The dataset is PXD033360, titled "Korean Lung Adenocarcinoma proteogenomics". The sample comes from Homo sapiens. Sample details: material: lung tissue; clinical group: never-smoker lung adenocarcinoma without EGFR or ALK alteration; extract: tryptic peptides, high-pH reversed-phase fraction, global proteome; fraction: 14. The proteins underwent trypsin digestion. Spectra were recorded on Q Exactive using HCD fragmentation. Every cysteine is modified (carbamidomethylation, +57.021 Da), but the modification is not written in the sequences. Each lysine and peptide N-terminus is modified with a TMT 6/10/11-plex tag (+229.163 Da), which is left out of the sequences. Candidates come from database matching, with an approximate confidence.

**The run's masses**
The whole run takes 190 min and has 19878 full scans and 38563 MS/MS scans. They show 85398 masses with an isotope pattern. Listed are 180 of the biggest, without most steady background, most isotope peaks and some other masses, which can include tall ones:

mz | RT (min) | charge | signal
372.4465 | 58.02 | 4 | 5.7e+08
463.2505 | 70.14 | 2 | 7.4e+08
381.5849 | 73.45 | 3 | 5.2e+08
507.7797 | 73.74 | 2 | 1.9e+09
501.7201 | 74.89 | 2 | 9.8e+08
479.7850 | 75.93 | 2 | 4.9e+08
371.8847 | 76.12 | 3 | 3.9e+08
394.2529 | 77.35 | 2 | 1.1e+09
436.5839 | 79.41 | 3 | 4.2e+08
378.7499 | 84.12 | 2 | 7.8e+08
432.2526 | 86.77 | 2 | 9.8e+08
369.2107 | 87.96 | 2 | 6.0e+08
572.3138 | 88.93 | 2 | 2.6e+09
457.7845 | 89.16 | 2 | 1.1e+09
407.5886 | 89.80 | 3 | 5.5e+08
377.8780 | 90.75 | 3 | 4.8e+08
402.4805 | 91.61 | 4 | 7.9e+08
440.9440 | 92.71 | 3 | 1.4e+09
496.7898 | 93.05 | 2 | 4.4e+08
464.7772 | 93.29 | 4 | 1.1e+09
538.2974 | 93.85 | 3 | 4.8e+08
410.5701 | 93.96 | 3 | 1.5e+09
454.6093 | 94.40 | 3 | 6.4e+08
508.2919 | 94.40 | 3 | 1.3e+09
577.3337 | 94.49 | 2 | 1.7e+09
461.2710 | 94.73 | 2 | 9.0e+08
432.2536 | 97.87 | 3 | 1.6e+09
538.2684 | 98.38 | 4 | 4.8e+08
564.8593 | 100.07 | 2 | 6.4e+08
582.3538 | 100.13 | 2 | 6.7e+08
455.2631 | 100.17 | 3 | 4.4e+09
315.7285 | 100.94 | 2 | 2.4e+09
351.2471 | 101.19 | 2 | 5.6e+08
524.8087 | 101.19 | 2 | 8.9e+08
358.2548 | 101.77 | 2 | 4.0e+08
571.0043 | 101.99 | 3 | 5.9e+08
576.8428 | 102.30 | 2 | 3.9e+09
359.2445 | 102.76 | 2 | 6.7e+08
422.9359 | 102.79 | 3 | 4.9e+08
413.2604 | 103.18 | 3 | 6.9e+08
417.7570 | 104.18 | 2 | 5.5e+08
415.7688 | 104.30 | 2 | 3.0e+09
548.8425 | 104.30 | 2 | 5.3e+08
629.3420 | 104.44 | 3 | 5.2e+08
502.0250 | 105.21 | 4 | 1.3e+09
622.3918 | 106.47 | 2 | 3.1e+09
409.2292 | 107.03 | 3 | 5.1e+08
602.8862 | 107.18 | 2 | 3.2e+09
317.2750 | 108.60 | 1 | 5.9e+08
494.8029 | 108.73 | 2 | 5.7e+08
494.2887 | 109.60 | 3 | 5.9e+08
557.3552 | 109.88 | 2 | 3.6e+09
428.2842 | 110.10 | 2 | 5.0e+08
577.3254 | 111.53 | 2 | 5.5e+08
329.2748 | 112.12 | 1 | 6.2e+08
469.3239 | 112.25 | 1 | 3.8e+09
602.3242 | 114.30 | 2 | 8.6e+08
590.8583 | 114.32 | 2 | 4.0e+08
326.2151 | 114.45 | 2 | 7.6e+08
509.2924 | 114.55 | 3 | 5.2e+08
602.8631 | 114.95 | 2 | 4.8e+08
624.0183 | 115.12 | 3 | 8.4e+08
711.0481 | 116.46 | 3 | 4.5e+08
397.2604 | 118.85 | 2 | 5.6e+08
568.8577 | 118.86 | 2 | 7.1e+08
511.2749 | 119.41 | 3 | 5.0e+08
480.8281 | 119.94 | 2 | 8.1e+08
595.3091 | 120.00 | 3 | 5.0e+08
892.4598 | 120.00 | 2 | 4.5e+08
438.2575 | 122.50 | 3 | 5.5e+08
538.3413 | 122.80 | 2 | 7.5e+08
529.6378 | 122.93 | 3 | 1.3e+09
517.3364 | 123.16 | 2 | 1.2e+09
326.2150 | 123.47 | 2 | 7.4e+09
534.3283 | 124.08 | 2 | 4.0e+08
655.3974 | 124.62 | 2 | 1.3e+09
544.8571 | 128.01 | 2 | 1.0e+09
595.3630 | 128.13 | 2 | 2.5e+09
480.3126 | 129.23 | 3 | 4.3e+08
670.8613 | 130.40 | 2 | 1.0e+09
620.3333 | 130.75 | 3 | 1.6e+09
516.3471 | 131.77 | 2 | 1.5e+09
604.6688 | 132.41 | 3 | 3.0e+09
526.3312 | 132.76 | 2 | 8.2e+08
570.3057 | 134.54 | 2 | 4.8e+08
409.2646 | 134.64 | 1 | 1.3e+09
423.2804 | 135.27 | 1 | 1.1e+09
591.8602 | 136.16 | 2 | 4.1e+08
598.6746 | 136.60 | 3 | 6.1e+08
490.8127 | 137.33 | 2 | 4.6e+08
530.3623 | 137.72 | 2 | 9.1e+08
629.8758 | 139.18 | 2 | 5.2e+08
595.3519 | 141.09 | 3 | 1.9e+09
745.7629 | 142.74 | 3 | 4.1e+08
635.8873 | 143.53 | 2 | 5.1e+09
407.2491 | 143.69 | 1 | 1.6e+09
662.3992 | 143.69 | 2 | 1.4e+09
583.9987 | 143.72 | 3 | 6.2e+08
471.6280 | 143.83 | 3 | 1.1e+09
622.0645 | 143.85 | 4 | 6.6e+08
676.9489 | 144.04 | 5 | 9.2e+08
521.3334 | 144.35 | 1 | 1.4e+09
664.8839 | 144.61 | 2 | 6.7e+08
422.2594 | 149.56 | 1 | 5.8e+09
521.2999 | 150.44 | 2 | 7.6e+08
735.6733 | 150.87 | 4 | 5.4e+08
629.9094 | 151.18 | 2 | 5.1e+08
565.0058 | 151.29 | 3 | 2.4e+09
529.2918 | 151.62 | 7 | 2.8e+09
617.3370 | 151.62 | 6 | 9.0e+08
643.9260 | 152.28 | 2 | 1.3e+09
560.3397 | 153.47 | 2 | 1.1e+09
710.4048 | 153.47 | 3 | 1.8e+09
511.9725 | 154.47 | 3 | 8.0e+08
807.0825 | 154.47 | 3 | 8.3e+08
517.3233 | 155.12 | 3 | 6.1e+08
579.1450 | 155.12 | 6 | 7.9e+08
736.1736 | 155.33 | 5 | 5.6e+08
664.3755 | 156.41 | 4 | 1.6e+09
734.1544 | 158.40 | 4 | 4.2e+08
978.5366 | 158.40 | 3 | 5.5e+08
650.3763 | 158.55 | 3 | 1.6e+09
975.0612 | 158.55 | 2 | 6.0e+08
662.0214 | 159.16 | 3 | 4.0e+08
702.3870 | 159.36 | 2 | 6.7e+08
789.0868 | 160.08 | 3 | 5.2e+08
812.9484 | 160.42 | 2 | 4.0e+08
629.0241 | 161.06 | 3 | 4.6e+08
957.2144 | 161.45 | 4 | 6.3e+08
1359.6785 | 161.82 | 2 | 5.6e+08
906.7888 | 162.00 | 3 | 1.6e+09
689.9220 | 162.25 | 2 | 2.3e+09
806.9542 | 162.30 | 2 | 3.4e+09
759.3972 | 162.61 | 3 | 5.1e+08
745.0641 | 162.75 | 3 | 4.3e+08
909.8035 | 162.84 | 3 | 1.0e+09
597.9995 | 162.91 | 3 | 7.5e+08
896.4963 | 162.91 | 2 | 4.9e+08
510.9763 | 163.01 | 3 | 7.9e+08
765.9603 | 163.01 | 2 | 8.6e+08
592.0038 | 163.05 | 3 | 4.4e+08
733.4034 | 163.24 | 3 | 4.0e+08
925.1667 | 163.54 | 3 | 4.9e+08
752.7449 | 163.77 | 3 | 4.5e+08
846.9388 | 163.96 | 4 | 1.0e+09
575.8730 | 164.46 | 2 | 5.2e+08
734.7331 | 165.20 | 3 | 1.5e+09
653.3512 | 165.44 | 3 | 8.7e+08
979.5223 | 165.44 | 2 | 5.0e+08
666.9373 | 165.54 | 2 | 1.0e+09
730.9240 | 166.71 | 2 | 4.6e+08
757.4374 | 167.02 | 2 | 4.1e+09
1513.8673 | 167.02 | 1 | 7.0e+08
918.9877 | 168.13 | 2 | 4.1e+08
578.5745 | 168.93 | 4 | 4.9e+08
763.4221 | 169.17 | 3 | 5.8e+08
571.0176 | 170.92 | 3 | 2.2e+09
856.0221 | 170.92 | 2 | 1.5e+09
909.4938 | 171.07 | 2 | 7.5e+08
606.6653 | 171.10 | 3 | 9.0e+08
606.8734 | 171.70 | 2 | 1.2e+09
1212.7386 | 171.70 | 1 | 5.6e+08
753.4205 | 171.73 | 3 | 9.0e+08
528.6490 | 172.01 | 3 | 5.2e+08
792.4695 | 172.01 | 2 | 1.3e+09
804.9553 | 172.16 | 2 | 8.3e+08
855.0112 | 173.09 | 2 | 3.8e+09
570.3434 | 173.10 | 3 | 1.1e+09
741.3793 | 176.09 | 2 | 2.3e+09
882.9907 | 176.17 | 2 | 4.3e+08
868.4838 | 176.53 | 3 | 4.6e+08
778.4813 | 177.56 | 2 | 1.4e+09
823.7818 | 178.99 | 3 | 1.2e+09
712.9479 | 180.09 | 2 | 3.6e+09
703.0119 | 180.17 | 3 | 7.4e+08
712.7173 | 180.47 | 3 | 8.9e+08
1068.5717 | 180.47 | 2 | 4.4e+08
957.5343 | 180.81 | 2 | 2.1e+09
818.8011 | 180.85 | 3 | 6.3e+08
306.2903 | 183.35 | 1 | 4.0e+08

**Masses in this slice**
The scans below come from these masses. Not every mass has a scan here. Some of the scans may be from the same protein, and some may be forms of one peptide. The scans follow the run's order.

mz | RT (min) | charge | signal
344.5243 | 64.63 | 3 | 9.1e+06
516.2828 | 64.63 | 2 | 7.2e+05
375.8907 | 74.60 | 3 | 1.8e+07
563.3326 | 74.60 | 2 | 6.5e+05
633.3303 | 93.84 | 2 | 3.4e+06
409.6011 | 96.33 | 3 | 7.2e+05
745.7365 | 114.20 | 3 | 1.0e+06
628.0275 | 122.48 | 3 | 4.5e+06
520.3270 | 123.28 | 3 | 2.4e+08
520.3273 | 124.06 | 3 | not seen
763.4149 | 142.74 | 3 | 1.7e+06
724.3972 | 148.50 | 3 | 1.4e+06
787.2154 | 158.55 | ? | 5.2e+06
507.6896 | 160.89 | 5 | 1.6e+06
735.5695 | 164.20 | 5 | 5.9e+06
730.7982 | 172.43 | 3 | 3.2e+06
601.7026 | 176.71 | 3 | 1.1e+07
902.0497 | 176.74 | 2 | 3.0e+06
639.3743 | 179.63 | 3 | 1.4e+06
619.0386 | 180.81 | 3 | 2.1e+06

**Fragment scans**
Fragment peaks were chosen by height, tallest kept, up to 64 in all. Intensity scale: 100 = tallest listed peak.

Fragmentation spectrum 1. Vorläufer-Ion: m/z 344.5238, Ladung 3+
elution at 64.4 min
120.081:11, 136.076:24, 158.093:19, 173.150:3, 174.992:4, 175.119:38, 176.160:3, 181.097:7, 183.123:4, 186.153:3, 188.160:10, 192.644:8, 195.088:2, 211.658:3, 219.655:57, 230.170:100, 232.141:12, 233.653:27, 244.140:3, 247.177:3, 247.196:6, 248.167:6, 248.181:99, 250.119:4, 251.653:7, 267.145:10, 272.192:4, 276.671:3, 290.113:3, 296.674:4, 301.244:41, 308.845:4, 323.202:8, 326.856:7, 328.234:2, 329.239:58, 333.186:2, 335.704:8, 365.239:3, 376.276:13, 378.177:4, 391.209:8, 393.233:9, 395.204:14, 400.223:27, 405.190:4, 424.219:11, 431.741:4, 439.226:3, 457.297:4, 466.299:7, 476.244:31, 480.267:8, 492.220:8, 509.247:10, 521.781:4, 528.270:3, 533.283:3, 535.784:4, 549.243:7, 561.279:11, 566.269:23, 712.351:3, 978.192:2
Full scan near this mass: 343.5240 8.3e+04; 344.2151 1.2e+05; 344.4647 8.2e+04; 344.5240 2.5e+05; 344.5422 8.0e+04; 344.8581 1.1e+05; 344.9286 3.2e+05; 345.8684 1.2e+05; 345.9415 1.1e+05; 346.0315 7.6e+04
Peaks accounted for: 175.12 [y1 +R], 232.14 [y2 +G], 395.20 [y3 +Y], 509.25 [y4 +N], 566.27 [y5 +G], 329.24 [b1 +V], 466.30 [b2 +H], 233.65 [b2++], 158.09 [y1-NH3], 378.18 [y3-NH3], 492.22 [y4-NH3], 549.24 [y5-NH3], 301.24 [a1], 136.08 [imm. Y], 230.17 [whole tag]
Peptide matches:
* VHGNYGR: 99%

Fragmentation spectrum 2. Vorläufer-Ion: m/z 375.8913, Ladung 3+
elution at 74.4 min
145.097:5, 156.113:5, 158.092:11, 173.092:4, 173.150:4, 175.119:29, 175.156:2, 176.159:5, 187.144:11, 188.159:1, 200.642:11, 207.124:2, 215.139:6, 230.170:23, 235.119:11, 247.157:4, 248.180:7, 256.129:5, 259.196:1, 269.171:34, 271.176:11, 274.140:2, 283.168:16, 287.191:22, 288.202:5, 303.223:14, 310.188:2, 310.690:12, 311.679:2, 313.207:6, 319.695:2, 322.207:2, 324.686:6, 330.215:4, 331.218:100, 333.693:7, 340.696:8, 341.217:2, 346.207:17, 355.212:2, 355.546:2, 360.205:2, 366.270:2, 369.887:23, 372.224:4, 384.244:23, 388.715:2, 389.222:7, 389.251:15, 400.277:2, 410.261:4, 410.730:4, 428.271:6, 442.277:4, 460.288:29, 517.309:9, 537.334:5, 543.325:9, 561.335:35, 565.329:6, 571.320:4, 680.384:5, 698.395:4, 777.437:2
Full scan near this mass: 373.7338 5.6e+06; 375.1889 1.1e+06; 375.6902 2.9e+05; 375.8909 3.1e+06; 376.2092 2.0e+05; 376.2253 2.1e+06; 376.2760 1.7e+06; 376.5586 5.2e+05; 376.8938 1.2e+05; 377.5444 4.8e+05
Peaks accounted for: 175.12 [y1 +R], 288.20 [y2 +L], 389.25 [y3 +T], 460.29 [y4 +A], 561.34 [y5 +T], 698.40 [y6 +H], 331.22 [b1 +T], 428.27 [b2 +P], 565.33 [b3 +H], 283.17 [b3++], 333.69 [b4++ +T], 158.09 [y1-NH3], 271.18 [y2-NH3], 372.22 [y3-NH3], 442.28 [y4-H2O], 543.33 [y5-H2O], 680.38 [y6-H2O], 340.70 [y6-H2O++], 777.44 [y7-H2O], 389.22 [y7-H2O++], 410.26 [b2-H2O], 324.69 [b4-H2O++], 360.21 [b5-H2O++], 410.73 [b6-H2O++], 303.22 [a1], 400.28 [a2], 537.33 [a3], 369.89 [precursor-H2O+++], 145.10 [int TA-CO], 173.09 [int TA], 187.14 [int TL-CO], 207.12 [int PH-CO], 215.14 [int TL], 235.12 [int PH], 256.13 [int TAT-H2O], 274.14 [int TAT], 230.17 [whole tag]
Peptide matches:
* TPHTATLR: 99%

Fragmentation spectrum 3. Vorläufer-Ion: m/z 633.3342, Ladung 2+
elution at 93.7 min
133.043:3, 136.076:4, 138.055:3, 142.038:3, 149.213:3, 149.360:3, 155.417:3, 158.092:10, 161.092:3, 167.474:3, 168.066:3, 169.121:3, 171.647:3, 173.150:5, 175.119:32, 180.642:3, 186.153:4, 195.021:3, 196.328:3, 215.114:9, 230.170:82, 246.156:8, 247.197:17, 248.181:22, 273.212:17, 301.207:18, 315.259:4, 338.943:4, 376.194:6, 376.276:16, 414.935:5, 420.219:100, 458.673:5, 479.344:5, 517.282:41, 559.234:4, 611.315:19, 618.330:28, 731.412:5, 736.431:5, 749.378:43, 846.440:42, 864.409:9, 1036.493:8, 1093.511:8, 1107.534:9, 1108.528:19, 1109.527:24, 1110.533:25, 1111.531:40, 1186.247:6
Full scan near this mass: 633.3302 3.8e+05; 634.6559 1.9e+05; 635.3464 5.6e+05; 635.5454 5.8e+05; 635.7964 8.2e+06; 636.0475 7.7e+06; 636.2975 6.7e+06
Peaks accounted for: 175.12 [y1 +R], 420.22 [y4 +STG], 749.38 [y7 +TLD], 864.41 [y8 +D], 301.21 [b1 +A], 517.28 [b3 +TD], 618.33 [b4 +T], 731.41 [b5 +L], 846.44 [b6 +D], 158.09 [y1-NH3], 215.11 [y2-NH3], 273.21 [a1], 230.17 [whole tag]
Peptide matches:
* ATDTLDSTGR: 90%

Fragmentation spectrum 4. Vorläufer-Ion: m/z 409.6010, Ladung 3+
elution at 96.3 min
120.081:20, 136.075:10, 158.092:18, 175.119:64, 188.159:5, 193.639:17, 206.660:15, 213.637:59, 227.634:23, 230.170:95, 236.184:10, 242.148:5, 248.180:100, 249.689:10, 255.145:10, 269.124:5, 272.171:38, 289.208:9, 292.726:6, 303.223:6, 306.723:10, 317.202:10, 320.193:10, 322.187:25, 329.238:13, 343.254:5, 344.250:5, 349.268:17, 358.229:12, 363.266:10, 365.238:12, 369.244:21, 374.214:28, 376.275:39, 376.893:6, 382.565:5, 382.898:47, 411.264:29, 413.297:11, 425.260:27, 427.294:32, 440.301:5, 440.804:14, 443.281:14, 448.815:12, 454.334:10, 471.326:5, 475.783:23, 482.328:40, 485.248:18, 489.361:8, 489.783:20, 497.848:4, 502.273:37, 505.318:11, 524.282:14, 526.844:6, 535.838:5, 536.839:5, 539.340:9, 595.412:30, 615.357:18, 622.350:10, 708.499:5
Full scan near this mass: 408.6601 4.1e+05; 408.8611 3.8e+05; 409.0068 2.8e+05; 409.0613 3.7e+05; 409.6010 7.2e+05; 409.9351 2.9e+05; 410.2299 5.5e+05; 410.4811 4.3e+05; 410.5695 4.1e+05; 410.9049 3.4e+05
Peaks accounted for: 175.12 [y1 +R], 374.21 [y3 +AQ], 502.27 [y4 +Q], 615.36 [y5 +I], 193.64 [b1++ +R], 306.72 [b3++ +IL], 363.27 [b4++ +I], 427.29 [b5++ +Q], 526.84 [b7++ +AQ], 158.09 [y1-NH3], 485.25 [y4-NH3], 482.33 [b2-NH3], 595.41 [b3-NH3], 708.50 [b4-NH3], 230.17 [whole tag]
Peptide matches:
* RILIQAQR: 98%

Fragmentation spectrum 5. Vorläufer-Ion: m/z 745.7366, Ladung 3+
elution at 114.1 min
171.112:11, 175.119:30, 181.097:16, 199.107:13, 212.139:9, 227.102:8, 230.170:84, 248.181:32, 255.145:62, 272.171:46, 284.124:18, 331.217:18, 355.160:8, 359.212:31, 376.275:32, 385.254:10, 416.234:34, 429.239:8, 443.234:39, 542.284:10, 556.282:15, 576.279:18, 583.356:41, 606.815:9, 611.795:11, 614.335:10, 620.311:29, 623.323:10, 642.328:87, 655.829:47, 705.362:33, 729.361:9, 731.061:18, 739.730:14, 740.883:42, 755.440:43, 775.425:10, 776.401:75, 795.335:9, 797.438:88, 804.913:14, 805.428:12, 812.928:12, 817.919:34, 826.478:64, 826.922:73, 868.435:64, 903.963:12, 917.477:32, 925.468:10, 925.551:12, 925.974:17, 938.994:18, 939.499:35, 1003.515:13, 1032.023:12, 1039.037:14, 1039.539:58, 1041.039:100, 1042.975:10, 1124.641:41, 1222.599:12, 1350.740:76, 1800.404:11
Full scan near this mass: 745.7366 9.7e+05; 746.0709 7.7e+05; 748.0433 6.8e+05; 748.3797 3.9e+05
Peaks accounted for: 175.12 [y1 +R], 272.17 [y2 +P], 385.25 [y3 +L], 583.36 [y5 +PT], 755.44 [y7 +AT], 826.48 [y8 +A], 925.55 [y9 +V], 1124.64 [y12 +GAA], 1350.74 [y14 +PE], 797.44 [y16++ +SR], 938.99 [y19++ +GPE], 359.21 [b1 +E], 416.23 [b2 +G], 642.33 [b4 +PE], 729.36 [b5 +S], 443.23 [b6++ +R], 556.28 [b8++ +PE], 620.31 [b10++ +GA], 655.83 [b11++ +A], 705.36 [b12++ +V], 740.88 [b13++ +A], 776.40 [b14++ +A], 826.92 [b15++ +T], 925.97 [b17++ +PT], 255.15 [y2-NH3], 868.44 [b6-NH3], 576.28 [b9-NH3++], 1222.60 [b10-NH3], 611.80 [b10-NH3++], 817.92 [b15-H2O++], 331.22 [a1], 614.34 [a4], 739.73 [precursor-H2O+++], 171.11 [int AV], 181.10 [int TP-H2O], 199.11 [int TP], 227.10 [int PE], 284.12 [int GPE], 355.16 [int PEGA], 230.17 [whole tag], 939.50 [y19++ isotope]
Peptide matches:
* EGPESRPEGAAVAATPTLPR: 99%

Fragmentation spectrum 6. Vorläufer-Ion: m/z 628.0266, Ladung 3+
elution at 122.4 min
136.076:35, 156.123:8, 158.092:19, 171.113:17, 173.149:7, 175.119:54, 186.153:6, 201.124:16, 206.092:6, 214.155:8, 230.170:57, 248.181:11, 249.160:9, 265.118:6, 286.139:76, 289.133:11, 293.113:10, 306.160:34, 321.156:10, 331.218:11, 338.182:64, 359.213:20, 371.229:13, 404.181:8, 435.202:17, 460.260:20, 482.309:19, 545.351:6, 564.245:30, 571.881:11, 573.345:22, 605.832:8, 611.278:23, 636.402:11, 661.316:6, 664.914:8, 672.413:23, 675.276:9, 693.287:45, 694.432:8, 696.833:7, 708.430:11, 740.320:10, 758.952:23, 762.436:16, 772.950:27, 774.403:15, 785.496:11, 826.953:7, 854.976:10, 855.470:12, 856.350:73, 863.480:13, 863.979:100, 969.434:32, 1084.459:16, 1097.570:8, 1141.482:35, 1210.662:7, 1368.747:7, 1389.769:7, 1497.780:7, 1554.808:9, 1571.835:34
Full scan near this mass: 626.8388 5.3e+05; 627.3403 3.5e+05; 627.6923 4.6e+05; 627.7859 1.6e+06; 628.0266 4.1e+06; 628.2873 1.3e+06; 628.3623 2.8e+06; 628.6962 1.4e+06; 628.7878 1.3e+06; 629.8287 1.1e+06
Peaks accounted for: 175.12 [y1 +R], 338.18 [y2 +Y], 611.28 [y5 +GSE], 740.32 [y6 +E], 1097.57 [y7 +K], 1210.66 [y8 +L], 605.83 [y8++], 762.44 [y11++ +TIV], 359.21 [b1 +E], 460.26 [b2 +T], 573.35 [b3 +I], 672.41 [b4 +V], 785.50 [b5 +L], 571.88 [b6++ +K], 636.40 [b7++ +E], 664.91 [b8++ +G], 708.43 [b9++ +S], 772.95 [b10++ +E], 158.09 [y1-NH3], 321.16 [y2-NH3], 331.22 [a1], 545.35 [a3], 136.08 [imm. Y], 230.17 [whole tag]
Peptide matches:
* ETIVLKEGSEYR: 99%

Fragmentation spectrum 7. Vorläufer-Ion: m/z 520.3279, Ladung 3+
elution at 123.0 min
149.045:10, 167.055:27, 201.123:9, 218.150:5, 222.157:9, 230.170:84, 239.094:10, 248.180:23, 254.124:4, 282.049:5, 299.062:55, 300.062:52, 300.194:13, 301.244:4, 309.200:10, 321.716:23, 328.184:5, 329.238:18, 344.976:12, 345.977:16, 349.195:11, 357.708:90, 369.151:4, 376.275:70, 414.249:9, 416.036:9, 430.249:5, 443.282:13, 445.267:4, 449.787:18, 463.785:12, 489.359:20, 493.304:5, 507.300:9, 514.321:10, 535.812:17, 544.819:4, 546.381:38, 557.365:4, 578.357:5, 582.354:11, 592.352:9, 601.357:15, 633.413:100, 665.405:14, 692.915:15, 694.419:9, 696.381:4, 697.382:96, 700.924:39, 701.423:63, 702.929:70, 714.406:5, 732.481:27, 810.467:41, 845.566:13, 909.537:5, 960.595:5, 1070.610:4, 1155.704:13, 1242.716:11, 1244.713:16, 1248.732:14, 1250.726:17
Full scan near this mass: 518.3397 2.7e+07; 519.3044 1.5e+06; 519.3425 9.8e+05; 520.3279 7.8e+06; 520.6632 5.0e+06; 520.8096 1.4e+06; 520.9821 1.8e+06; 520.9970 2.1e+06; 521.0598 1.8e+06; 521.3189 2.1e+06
Peaks accounted for: 376.28 [y1 +K], 489.36 [y2 +L], 546.38 [y3 +G], 633.41 [y4 +S], 732.48 [y5 +V], 845.57 [y6 +I], 960.60 [y7 +D], 329.24 [b1 +V], 443.28 [b2 +N], 300.19 [b3++ +R], 714.41 [b4 +D], 357.71 [b4++], 414.25 [b5++ +I], 463.79 [b6++ +V], 507.30 [b7++ +S], 1070.61 [b8 +G], 535.81 [b8++], 592.35 [b9++ +L], 582.35 [b3-NH3], 697.38 [b4-NH3], 349.20 [b4-NH3++], 810.47 [b5-NH3], 909.54 [b6-NH3], 301.24 [a1], 514.32 [precursor-H2O+++], 328.18 [int DIV], 230.17 [whole tag]
Peptide matches:
* VNRDIVSGLK: 99%

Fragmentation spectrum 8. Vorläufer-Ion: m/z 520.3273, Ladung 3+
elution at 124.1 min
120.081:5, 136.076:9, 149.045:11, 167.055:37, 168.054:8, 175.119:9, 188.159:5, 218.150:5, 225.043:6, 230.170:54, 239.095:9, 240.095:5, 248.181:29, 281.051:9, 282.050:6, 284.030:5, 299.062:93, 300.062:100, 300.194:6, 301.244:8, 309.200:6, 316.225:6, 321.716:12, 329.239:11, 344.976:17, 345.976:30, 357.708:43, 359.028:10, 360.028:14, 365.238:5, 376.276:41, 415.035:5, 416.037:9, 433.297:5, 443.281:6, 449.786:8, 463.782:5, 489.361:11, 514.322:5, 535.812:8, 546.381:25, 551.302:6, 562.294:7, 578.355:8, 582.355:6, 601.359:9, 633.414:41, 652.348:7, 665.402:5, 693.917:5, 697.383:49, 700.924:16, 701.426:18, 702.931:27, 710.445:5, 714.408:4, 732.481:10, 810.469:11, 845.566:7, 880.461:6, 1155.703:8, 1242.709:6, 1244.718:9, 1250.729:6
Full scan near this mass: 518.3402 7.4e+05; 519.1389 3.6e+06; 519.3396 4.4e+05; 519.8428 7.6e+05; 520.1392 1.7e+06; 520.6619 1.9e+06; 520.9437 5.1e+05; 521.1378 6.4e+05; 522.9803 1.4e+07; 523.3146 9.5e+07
The same precursor as scan 7. Shared peaks include that scan's b6++, b8++, y1, y2, y3, y4, y5 and y6.
Peaks accounted for: 376.28 [y1 +K], 489.36 [y2 +L], 546.38 [y3 +G], 633.41 [y4 +S], 732.48 [y5 +V], 845.57 [y6 +I], 329.24 [b1 +V], 443.28 [b2 +N], 300.19 [b3++ +R], 714.41 [b4 +D], 357.71 [b4++], 463.78 [b6++ +IV], 535.81 [b8++ +SG], 582.36 [b3-NH3], 697.38 [b4-NH3], 810.47 [b5-NH3], 301.24 [a1], 514.32 [precursor-H2O+++], 230.17 [whole tag]
Peptide matches:
* VNRDIVSGLK: 99%

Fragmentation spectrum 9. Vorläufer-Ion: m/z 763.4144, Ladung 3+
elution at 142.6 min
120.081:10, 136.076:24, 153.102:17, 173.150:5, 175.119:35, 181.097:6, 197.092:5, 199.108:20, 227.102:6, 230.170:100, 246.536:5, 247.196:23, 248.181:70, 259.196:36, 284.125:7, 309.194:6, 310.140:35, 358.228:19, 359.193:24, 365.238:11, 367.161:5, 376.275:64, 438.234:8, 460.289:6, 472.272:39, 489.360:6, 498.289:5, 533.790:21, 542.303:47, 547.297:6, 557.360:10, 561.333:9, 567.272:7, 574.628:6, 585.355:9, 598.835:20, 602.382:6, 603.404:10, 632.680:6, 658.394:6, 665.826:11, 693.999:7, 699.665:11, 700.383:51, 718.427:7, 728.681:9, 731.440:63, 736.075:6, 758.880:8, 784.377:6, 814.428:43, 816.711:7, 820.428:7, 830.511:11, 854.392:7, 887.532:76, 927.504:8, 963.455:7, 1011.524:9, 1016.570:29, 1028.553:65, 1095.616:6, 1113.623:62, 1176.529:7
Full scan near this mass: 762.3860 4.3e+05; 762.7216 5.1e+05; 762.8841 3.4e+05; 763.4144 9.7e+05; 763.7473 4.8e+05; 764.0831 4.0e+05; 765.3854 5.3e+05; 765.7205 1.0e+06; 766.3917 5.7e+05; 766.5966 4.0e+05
Peaks accounted for: 175.12 [y1 +R], 460.29 [y4 +TAL], 561.33 [y5 +T], 731.44 [y7 +GL], 830.51 [y8 +V], 887.53 [y9 +G], 1016.57 [y10 +E], 1113.62 [y11 +P], 358.23 [b1 +Q], 472.27 [b2 +N], 585.36 [b3 +I], 700.38 [b4 +D], 814.43 [b5 +N], 927.50 [b6 +L], 1095.62 [y11-H2O], 598.84 [y12-H2O++], 557.36 [a3], 284.13 [int PEG], 230.17 [whole tag]
Peptide matches:
* QNIDNLM[Oxidation]TPEGVGLTTALR: 90%

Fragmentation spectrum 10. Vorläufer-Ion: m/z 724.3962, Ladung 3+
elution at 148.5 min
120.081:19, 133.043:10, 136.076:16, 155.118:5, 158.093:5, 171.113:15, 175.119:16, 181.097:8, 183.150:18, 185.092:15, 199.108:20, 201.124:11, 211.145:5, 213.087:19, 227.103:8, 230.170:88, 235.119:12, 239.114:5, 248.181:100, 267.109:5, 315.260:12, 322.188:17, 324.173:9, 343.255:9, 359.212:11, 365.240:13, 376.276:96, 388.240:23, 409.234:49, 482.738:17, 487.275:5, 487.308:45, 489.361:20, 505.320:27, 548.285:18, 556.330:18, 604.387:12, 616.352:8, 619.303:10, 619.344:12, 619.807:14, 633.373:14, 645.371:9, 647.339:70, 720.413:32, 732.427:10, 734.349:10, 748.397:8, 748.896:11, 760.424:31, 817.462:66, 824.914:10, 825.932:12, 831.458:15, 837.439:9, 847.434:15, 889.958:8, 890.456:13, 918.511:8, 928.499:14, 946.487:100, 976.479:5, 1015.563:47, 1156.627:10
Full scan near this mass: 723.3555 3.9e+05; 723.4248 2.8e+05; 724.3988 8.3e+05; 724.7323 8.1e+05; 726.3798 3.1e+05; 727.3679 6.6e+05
Peaks accounted for: 376.28 [y1 +K], 505.32 [y2 +E], 633.37 [y3 +Q], 720.41 [y4 +S], 817.46 [y5 +P], 409.23 [y5++], 918.51 [y6 +T], 1015.56 [y7 +P], 388.24 [b2 +SA], 487.31 [b3 +V], 647.34 [b4 +C], 760.42 [b5 +I], 831.46 [b6 +A], 946.49 [b7 +D], 1156.63 [b9 +PL], 616.35 [y3-NH3], 619.34 [a4], 732.43 [a5], 171.11 [int AV], 181.10 [int PT-H2O], 183.15 [int PL-CO], 185.09 [int PS], 199.11 [int PT], 211.15 [int PL], 213.09 [int DP], 133.04 [imm. C(cam)], 230.17 [whole tag]
Peptide matches:
* SAVCIADPLPTPSQEK: 99%

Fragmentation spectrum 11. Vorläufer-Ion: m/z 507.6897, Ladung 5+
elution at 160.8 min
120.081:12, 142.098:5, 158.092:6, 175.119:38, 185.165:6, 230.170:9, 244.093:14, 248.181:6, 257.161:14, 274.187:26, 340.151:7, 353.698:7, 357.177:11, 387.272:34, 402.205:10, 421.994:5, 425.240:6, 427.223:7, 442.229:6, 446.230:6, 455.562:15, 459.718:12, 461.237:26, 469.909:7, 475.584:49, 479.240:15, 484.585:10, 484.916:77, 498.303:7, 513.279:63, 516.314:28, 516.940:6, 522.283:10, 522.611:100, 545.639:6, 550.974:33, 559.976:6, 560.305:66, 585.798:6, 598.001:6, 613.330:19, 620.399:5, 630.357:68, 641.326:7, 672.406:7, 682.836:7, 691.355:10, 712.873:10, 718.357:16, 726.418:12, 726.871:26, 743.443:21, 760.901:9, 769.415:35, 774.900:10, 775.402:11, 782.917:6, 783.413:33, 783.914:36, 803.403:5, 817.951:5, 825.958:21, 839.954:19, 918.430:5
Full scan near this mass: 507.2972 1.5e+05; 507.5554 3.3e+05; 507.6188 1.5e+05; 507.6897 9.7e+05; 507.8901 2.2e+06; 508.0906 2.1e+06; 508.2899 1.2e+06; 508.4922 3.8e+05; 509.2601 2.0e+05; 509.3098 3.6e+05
Peaks accounted for: 175.12 [y1 +R], 274.19 [y2 +V], 387.27 [y3 +L], 516.31 [y4 +E], 630.36 [y5 +N], 743.44 [y6 +L], 803.40 [b5], 402.21 [b5++], 918.43 [b6 +D], 459.72 [b6++], 442.23 [b9+++ +RIH], 691.36 [b10++ +G], 461.24 [b10+++], 726.87 [b11++ +A], 484.92 [b11+++], 783.41 [b12++ +L], 522.61 [b12+++], 839.95 [b13++ +L], 560.31 [b13+++], 598.00 [b14+++ +I], 158.09 [y1-NH3], 257.16 [y2-NH3], 498.30 [y4-H2O], 613.33 [y5-NH3], 726.42 [y6-NH3], 585.80 [b8-NH3++], 682.84 [b10-NH3++], 718.36 [b11-NH3++], 774.90 [b12-NH3++], 244.09 [int NE], 357.18 [int LNE], 522.28 [int DRIH], 230.17 [whole tag], 775.40 [b12-NH3++ isotope], 783.91 [b12++ isotope]
Peptide matches:
* GMNRDDRIHGALLILNELVR: 99%

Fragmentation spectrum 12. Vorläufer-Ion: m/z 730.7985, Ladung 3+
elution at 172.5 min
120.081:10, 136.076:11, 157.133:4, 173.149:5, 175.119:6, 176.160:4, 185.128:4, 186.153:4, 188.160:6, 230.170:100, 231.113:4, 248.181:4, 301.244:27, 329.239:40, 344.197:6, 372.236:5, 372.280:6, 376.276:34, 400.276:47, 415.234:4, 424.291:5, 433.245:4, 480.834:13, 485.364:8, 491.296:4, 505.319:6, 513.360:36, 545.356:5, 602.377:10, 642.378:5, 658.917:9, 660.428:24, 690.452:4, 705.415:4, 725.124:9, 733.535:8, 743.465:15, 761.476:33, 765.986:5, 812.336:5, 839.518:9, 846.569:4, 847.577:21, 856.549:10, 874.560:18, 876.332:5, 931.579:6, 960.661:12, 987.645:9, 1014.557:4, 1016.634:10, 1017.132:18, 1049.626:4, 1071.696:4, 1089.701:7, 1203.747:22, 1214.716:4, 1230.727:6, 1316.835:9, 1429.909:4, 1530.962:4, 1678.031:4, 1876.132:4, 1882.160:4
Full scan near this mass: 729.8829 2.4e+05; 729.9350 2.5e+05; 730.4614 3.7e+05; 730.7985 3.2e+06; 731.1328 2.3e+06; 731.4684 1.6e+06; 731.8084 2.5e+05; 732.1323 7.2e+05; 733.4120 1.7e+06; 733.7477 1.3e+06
Peaks accounted for: 376.28 [y1 +K], 733.54 [y2 +K], 847.58 [y3 +N], 424.29 [y3++], 960.66 [y4 +I], 480.83 [y4++], 1089.70 [y5 +E], 545.36 [y5++], 1203.75 [y6 +N], 602.38 [y6++], 1316.84 [y7 +I], 658.92 [y7++], 1429.91 [y8 +L], 1530.96 [y9 +T], 765.99 [y9++], 1678.03 [y10 +F], 839.52 [y10++], 931.58 [y12++ +AI], 329.24 [b1 +V], 400.28 [b2 +A], 513.36 [b3 +I], 660.43 [b4 +F], 761.48 [b5 +T], 874.56 [b6 +L], 987.65 [b7 +I], 1230.73 [b9 +NE], 1071.70 [y5-H2O], 743.47 [b5-H2O], 856.55 [b6-H2O], 301.24 [a1], 372.28 [a2], 485.36 [a3], 846.57 [a6], 725.12 [precursor-NH3+++], 157.13 [int AI-CO], 185.13 [int AI], 433.25 [int AIFT], 120.08 [imm. F], 230.17 [whole tag]
Peptide matches:
* VAIFTLINEINKK: 99%

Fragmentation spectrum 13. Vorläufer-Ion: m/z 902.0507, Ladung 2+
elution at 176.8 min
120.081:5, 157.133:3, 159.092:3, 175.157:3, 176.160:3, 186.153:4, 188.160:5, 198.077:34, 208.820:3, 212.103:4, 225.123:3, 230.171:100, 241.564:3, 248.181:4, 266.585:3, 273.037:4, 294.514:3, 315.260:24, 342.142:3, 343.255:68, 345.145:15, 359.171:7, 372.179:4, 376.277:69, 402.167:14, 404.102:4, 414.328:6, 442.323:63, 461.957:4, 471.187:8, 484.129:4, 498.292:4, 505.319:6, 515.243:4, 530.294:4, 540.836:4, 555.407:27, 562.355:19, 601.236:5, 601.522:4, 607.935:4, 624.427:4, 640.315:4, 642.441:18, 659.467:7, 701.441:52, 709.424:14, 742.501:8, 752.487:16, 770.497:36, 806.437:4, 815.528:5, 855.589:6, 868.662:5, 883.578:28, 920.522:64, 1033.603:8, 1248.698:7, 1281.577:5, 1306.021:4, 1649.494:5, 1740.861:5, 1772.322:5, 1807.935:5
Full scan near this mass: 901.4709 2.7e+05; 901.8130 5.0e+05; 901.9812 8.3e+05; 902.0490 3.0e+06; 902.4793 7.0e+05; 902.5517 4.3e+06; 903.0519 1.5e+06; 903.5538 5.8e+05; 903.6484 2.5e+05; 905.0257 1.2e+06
Peaks accounted for: 376.28 [y1 +K], 562.36 [y2 +W], 709.42 [y3 +F], 920.52 [y5 +PN], 1033.60 [y6 +L], 1248.70 [y8 +SQ], 343.26 [b1 +L], 442.32 [b2 +V], 555.41 [b3 +L], 642.44 [b4 +S], 770.50 [b5 +Q], 883.58 [b6 +L], 806.44 [y4-NH3], 624.43 [b4-H2O], 752.49 [b5-H2O], 315.26 [a1], 414.33 [a2], 742.50 [a5], 855.59 [a6], 212.10 [int PN], 359.17 [int PNF], 120.08 [imm. F], 159.09 [imm. W], 230.17 [whole tag]
Peptide matches:
* LVLSQLPNFWK: 99%

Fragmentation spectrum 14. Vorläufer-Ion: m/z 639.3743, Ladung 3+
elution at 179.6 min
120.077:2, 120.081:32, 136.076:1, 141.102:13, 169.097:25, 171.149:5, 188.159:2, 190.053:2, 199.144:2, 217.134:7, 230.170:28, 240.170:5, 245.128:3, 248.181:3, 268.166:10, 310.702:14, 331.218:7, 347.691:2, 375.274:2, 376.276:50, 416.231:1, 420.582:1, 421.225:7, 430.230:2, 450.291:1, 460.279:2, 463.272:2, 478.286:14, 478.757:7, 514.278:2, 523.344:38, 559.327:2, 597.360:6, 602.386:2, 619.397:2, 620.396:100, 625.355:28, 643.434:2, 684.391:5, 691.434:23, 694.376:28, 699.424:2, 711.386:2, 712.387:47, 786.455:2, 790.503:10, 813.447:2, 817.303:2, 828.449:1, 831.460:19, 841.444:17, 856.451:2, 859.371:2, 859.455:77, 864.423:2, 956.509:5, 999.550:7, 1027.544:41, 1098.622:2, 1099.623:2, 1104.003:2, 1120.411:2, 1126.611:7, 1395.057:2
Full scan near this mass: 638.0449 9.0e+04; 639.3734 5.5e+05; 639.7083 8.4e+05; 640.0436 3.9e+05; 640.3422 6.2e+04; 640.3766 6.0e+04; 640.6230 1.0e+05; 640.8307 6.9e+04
Peaks accounted for: 376.28 [y1 +K], 523.34 [y2 +F], 620.40 [y3 +P], 310.70 [y3++], 691.43 [y4 +A], 790.50 [y5 +V], 331.22 [b1 +T], 478.29 [b2 +F], 625.36 [b3 +F], 712.39 [b4 +S], 859.46 [b5 +F], 956.51 [b6 +P], 1027.54 [b7 +A], 1126.61 [b8 +V], 602.39 [y3-H2O], 460.28 [b2-H2O], 694.38 [b4-H2O], 841.44 [b5-H2O], 450.29 [a2], 597.36 [a3], 684.39 [a4], 831.46 [a5], 999.55 [a7], 1098.62 [a8], 141.10 [int PA-CO], 169.10 [int PA], 171.15 [int VV-CO], 199.14 [int VV], 217.13 [int FP-CO], 245.13 [int FP], 268.17 [int PAV], 120.08 [imm. F], 230.17 [whole tag], 1099.62 [a8 isotope]
Peptide matches:
* TFFSFPAVVAPFK: 99%

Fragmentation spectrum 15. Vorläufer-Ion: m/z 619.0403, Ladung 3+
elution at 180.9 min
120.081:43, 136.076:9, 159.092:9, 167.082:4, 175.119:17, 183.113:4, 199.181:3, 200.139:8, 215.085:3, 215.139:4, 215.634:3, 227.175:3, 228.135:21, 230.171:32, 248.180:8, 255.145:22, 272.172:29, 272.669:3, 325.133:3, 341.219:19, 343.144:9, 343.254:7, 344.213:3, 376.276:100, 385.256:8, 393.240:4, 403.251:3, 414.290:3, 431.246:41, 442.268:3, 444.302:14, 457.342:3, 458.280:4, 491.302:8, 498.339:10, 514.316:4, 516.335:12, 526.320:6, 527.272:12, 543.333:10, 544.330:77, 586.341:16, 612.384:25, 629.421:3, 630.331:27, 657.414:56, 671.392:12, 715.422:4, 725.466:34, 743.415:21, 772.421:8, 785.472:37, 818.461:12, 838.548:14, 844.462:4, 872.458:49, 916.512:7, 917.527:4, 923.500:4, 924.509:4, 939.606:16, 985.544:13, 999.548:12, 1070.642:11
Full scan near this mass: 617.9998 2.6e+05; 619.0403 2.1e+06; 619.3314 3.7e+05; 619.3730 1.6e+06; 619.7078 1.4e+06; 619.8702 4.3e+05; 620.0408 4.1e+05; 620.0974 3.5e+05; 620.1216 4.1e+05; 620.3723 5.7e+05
Peaks accounted for: 175.12 [y1 +R], 272.17 [y2 +P], 385.26 [y3 +L], 498.34 [y4 +L], 612.38 [y5 +N], 725.47 [y6 +L], 838.55 [y7 +I], 939.61 [y8 +T], 1070.64 [y9 +M], 344.21 [b1 +N], 431.25 [b2 +S], 544.33 [b3 +L], 657.41 [b4 +I], 785.47 [b5 +Q], 916.51 [b6 +M], 255.15 [y2-NH3], 526.32 [b3-H2O], 999.55 [b7-H2O], 403.25 [a2], 516.34 [a3], 629.42 [a4], 199.18 [int LI-CO], 200.14 [int LN-CO], 215.14 [int TI], 227.18 [int LI], 228.14 [int LN], 341.22 [int ILN], 442.27 [int SLIQ], 230.17 [whole tag]
Peptide matches:
* NSLIQMTILNLLPR: 99%

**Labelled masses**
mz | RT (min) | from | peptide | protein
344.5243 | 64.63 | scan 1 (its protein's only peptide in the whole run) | VHGNYGR | SNX4 (rests on one peptide)
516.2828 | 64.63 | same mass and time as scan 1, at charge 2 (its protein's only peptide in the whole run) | VHGNYGR | SNX4 (rests on one peptide)
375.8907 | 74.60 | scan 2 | TPHTATLR | GARS1
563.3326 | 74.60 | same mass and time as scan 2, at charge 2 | TPHTATLR | GARS1
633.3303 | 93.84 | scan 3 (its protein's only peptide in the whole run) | ATDTLDSTGR | TRUB1 (rests on one peptide)
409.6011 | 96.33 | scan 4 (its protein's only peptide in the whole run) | RILIQAQR | STAT2 (rests on one peptide)
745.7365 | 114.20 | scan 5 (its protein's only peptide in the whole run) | EGPESRPEGAAVAATPTLPR | KLF13 (rests on one peptide)
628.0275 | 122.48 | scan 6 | ETIVLKEGSEYR | ARHGDIB
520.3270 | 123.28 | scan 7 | VNRDIVSGLK | ARHGDIB
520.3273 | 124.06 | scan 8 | VNRDIVSGLK | ARHGDIB
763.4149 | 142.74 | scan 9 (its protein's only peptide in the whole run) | QNIDNLM[Oxidation]TPEGVGLTTALR | VIRMA (rests on one peptide)
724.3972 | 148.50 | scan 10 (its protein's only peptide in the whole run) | SAVCIADPLPTPSQEK | POP1 (rests on one peptide)
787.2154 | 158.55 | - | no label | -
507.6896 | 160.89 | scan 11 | GMNRDDRIHGALLILNELVR | MTOR
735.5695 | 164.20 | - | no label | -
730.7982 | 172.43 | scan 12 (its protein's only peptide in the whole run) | VAIFTLINEINKK | TRIM33 (rests on one peptide)
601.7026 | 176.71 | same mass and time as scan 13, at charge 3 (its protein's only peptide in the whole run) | LVLSQLPNFWK | EXOC2 (rests on one peptide)
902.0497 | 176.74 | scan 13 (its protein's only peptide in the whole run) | LVLSQLPNFWK | EXOC2 (rests on one peptide)
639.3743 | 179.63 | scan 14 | TFFSFPAVVAPFK | GARS1
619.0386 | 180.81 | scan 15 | NSLIQMTILNLLPR | MTOR

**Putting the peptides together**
- Scans 2 and 14: 2 peptides of Glycine--tRNA ligase (GARS1, P41250). These scans cover residues 603-615 and 680-687 of its 739 residues.
- Scans 6, 7 and 8: 2 peptides of Rho GDP-dissociation inhibitor 2 (ARHGDIB, P52566). These scans cover residues 97-108 and 115-124 of its 201 residues.
- Scans 11 and 15: 2 peptides of Serine/threonine-protein kinase mTOR (MTOR, P42345). These scans cover residues 254-273 and 385-398 of its 2549 residues.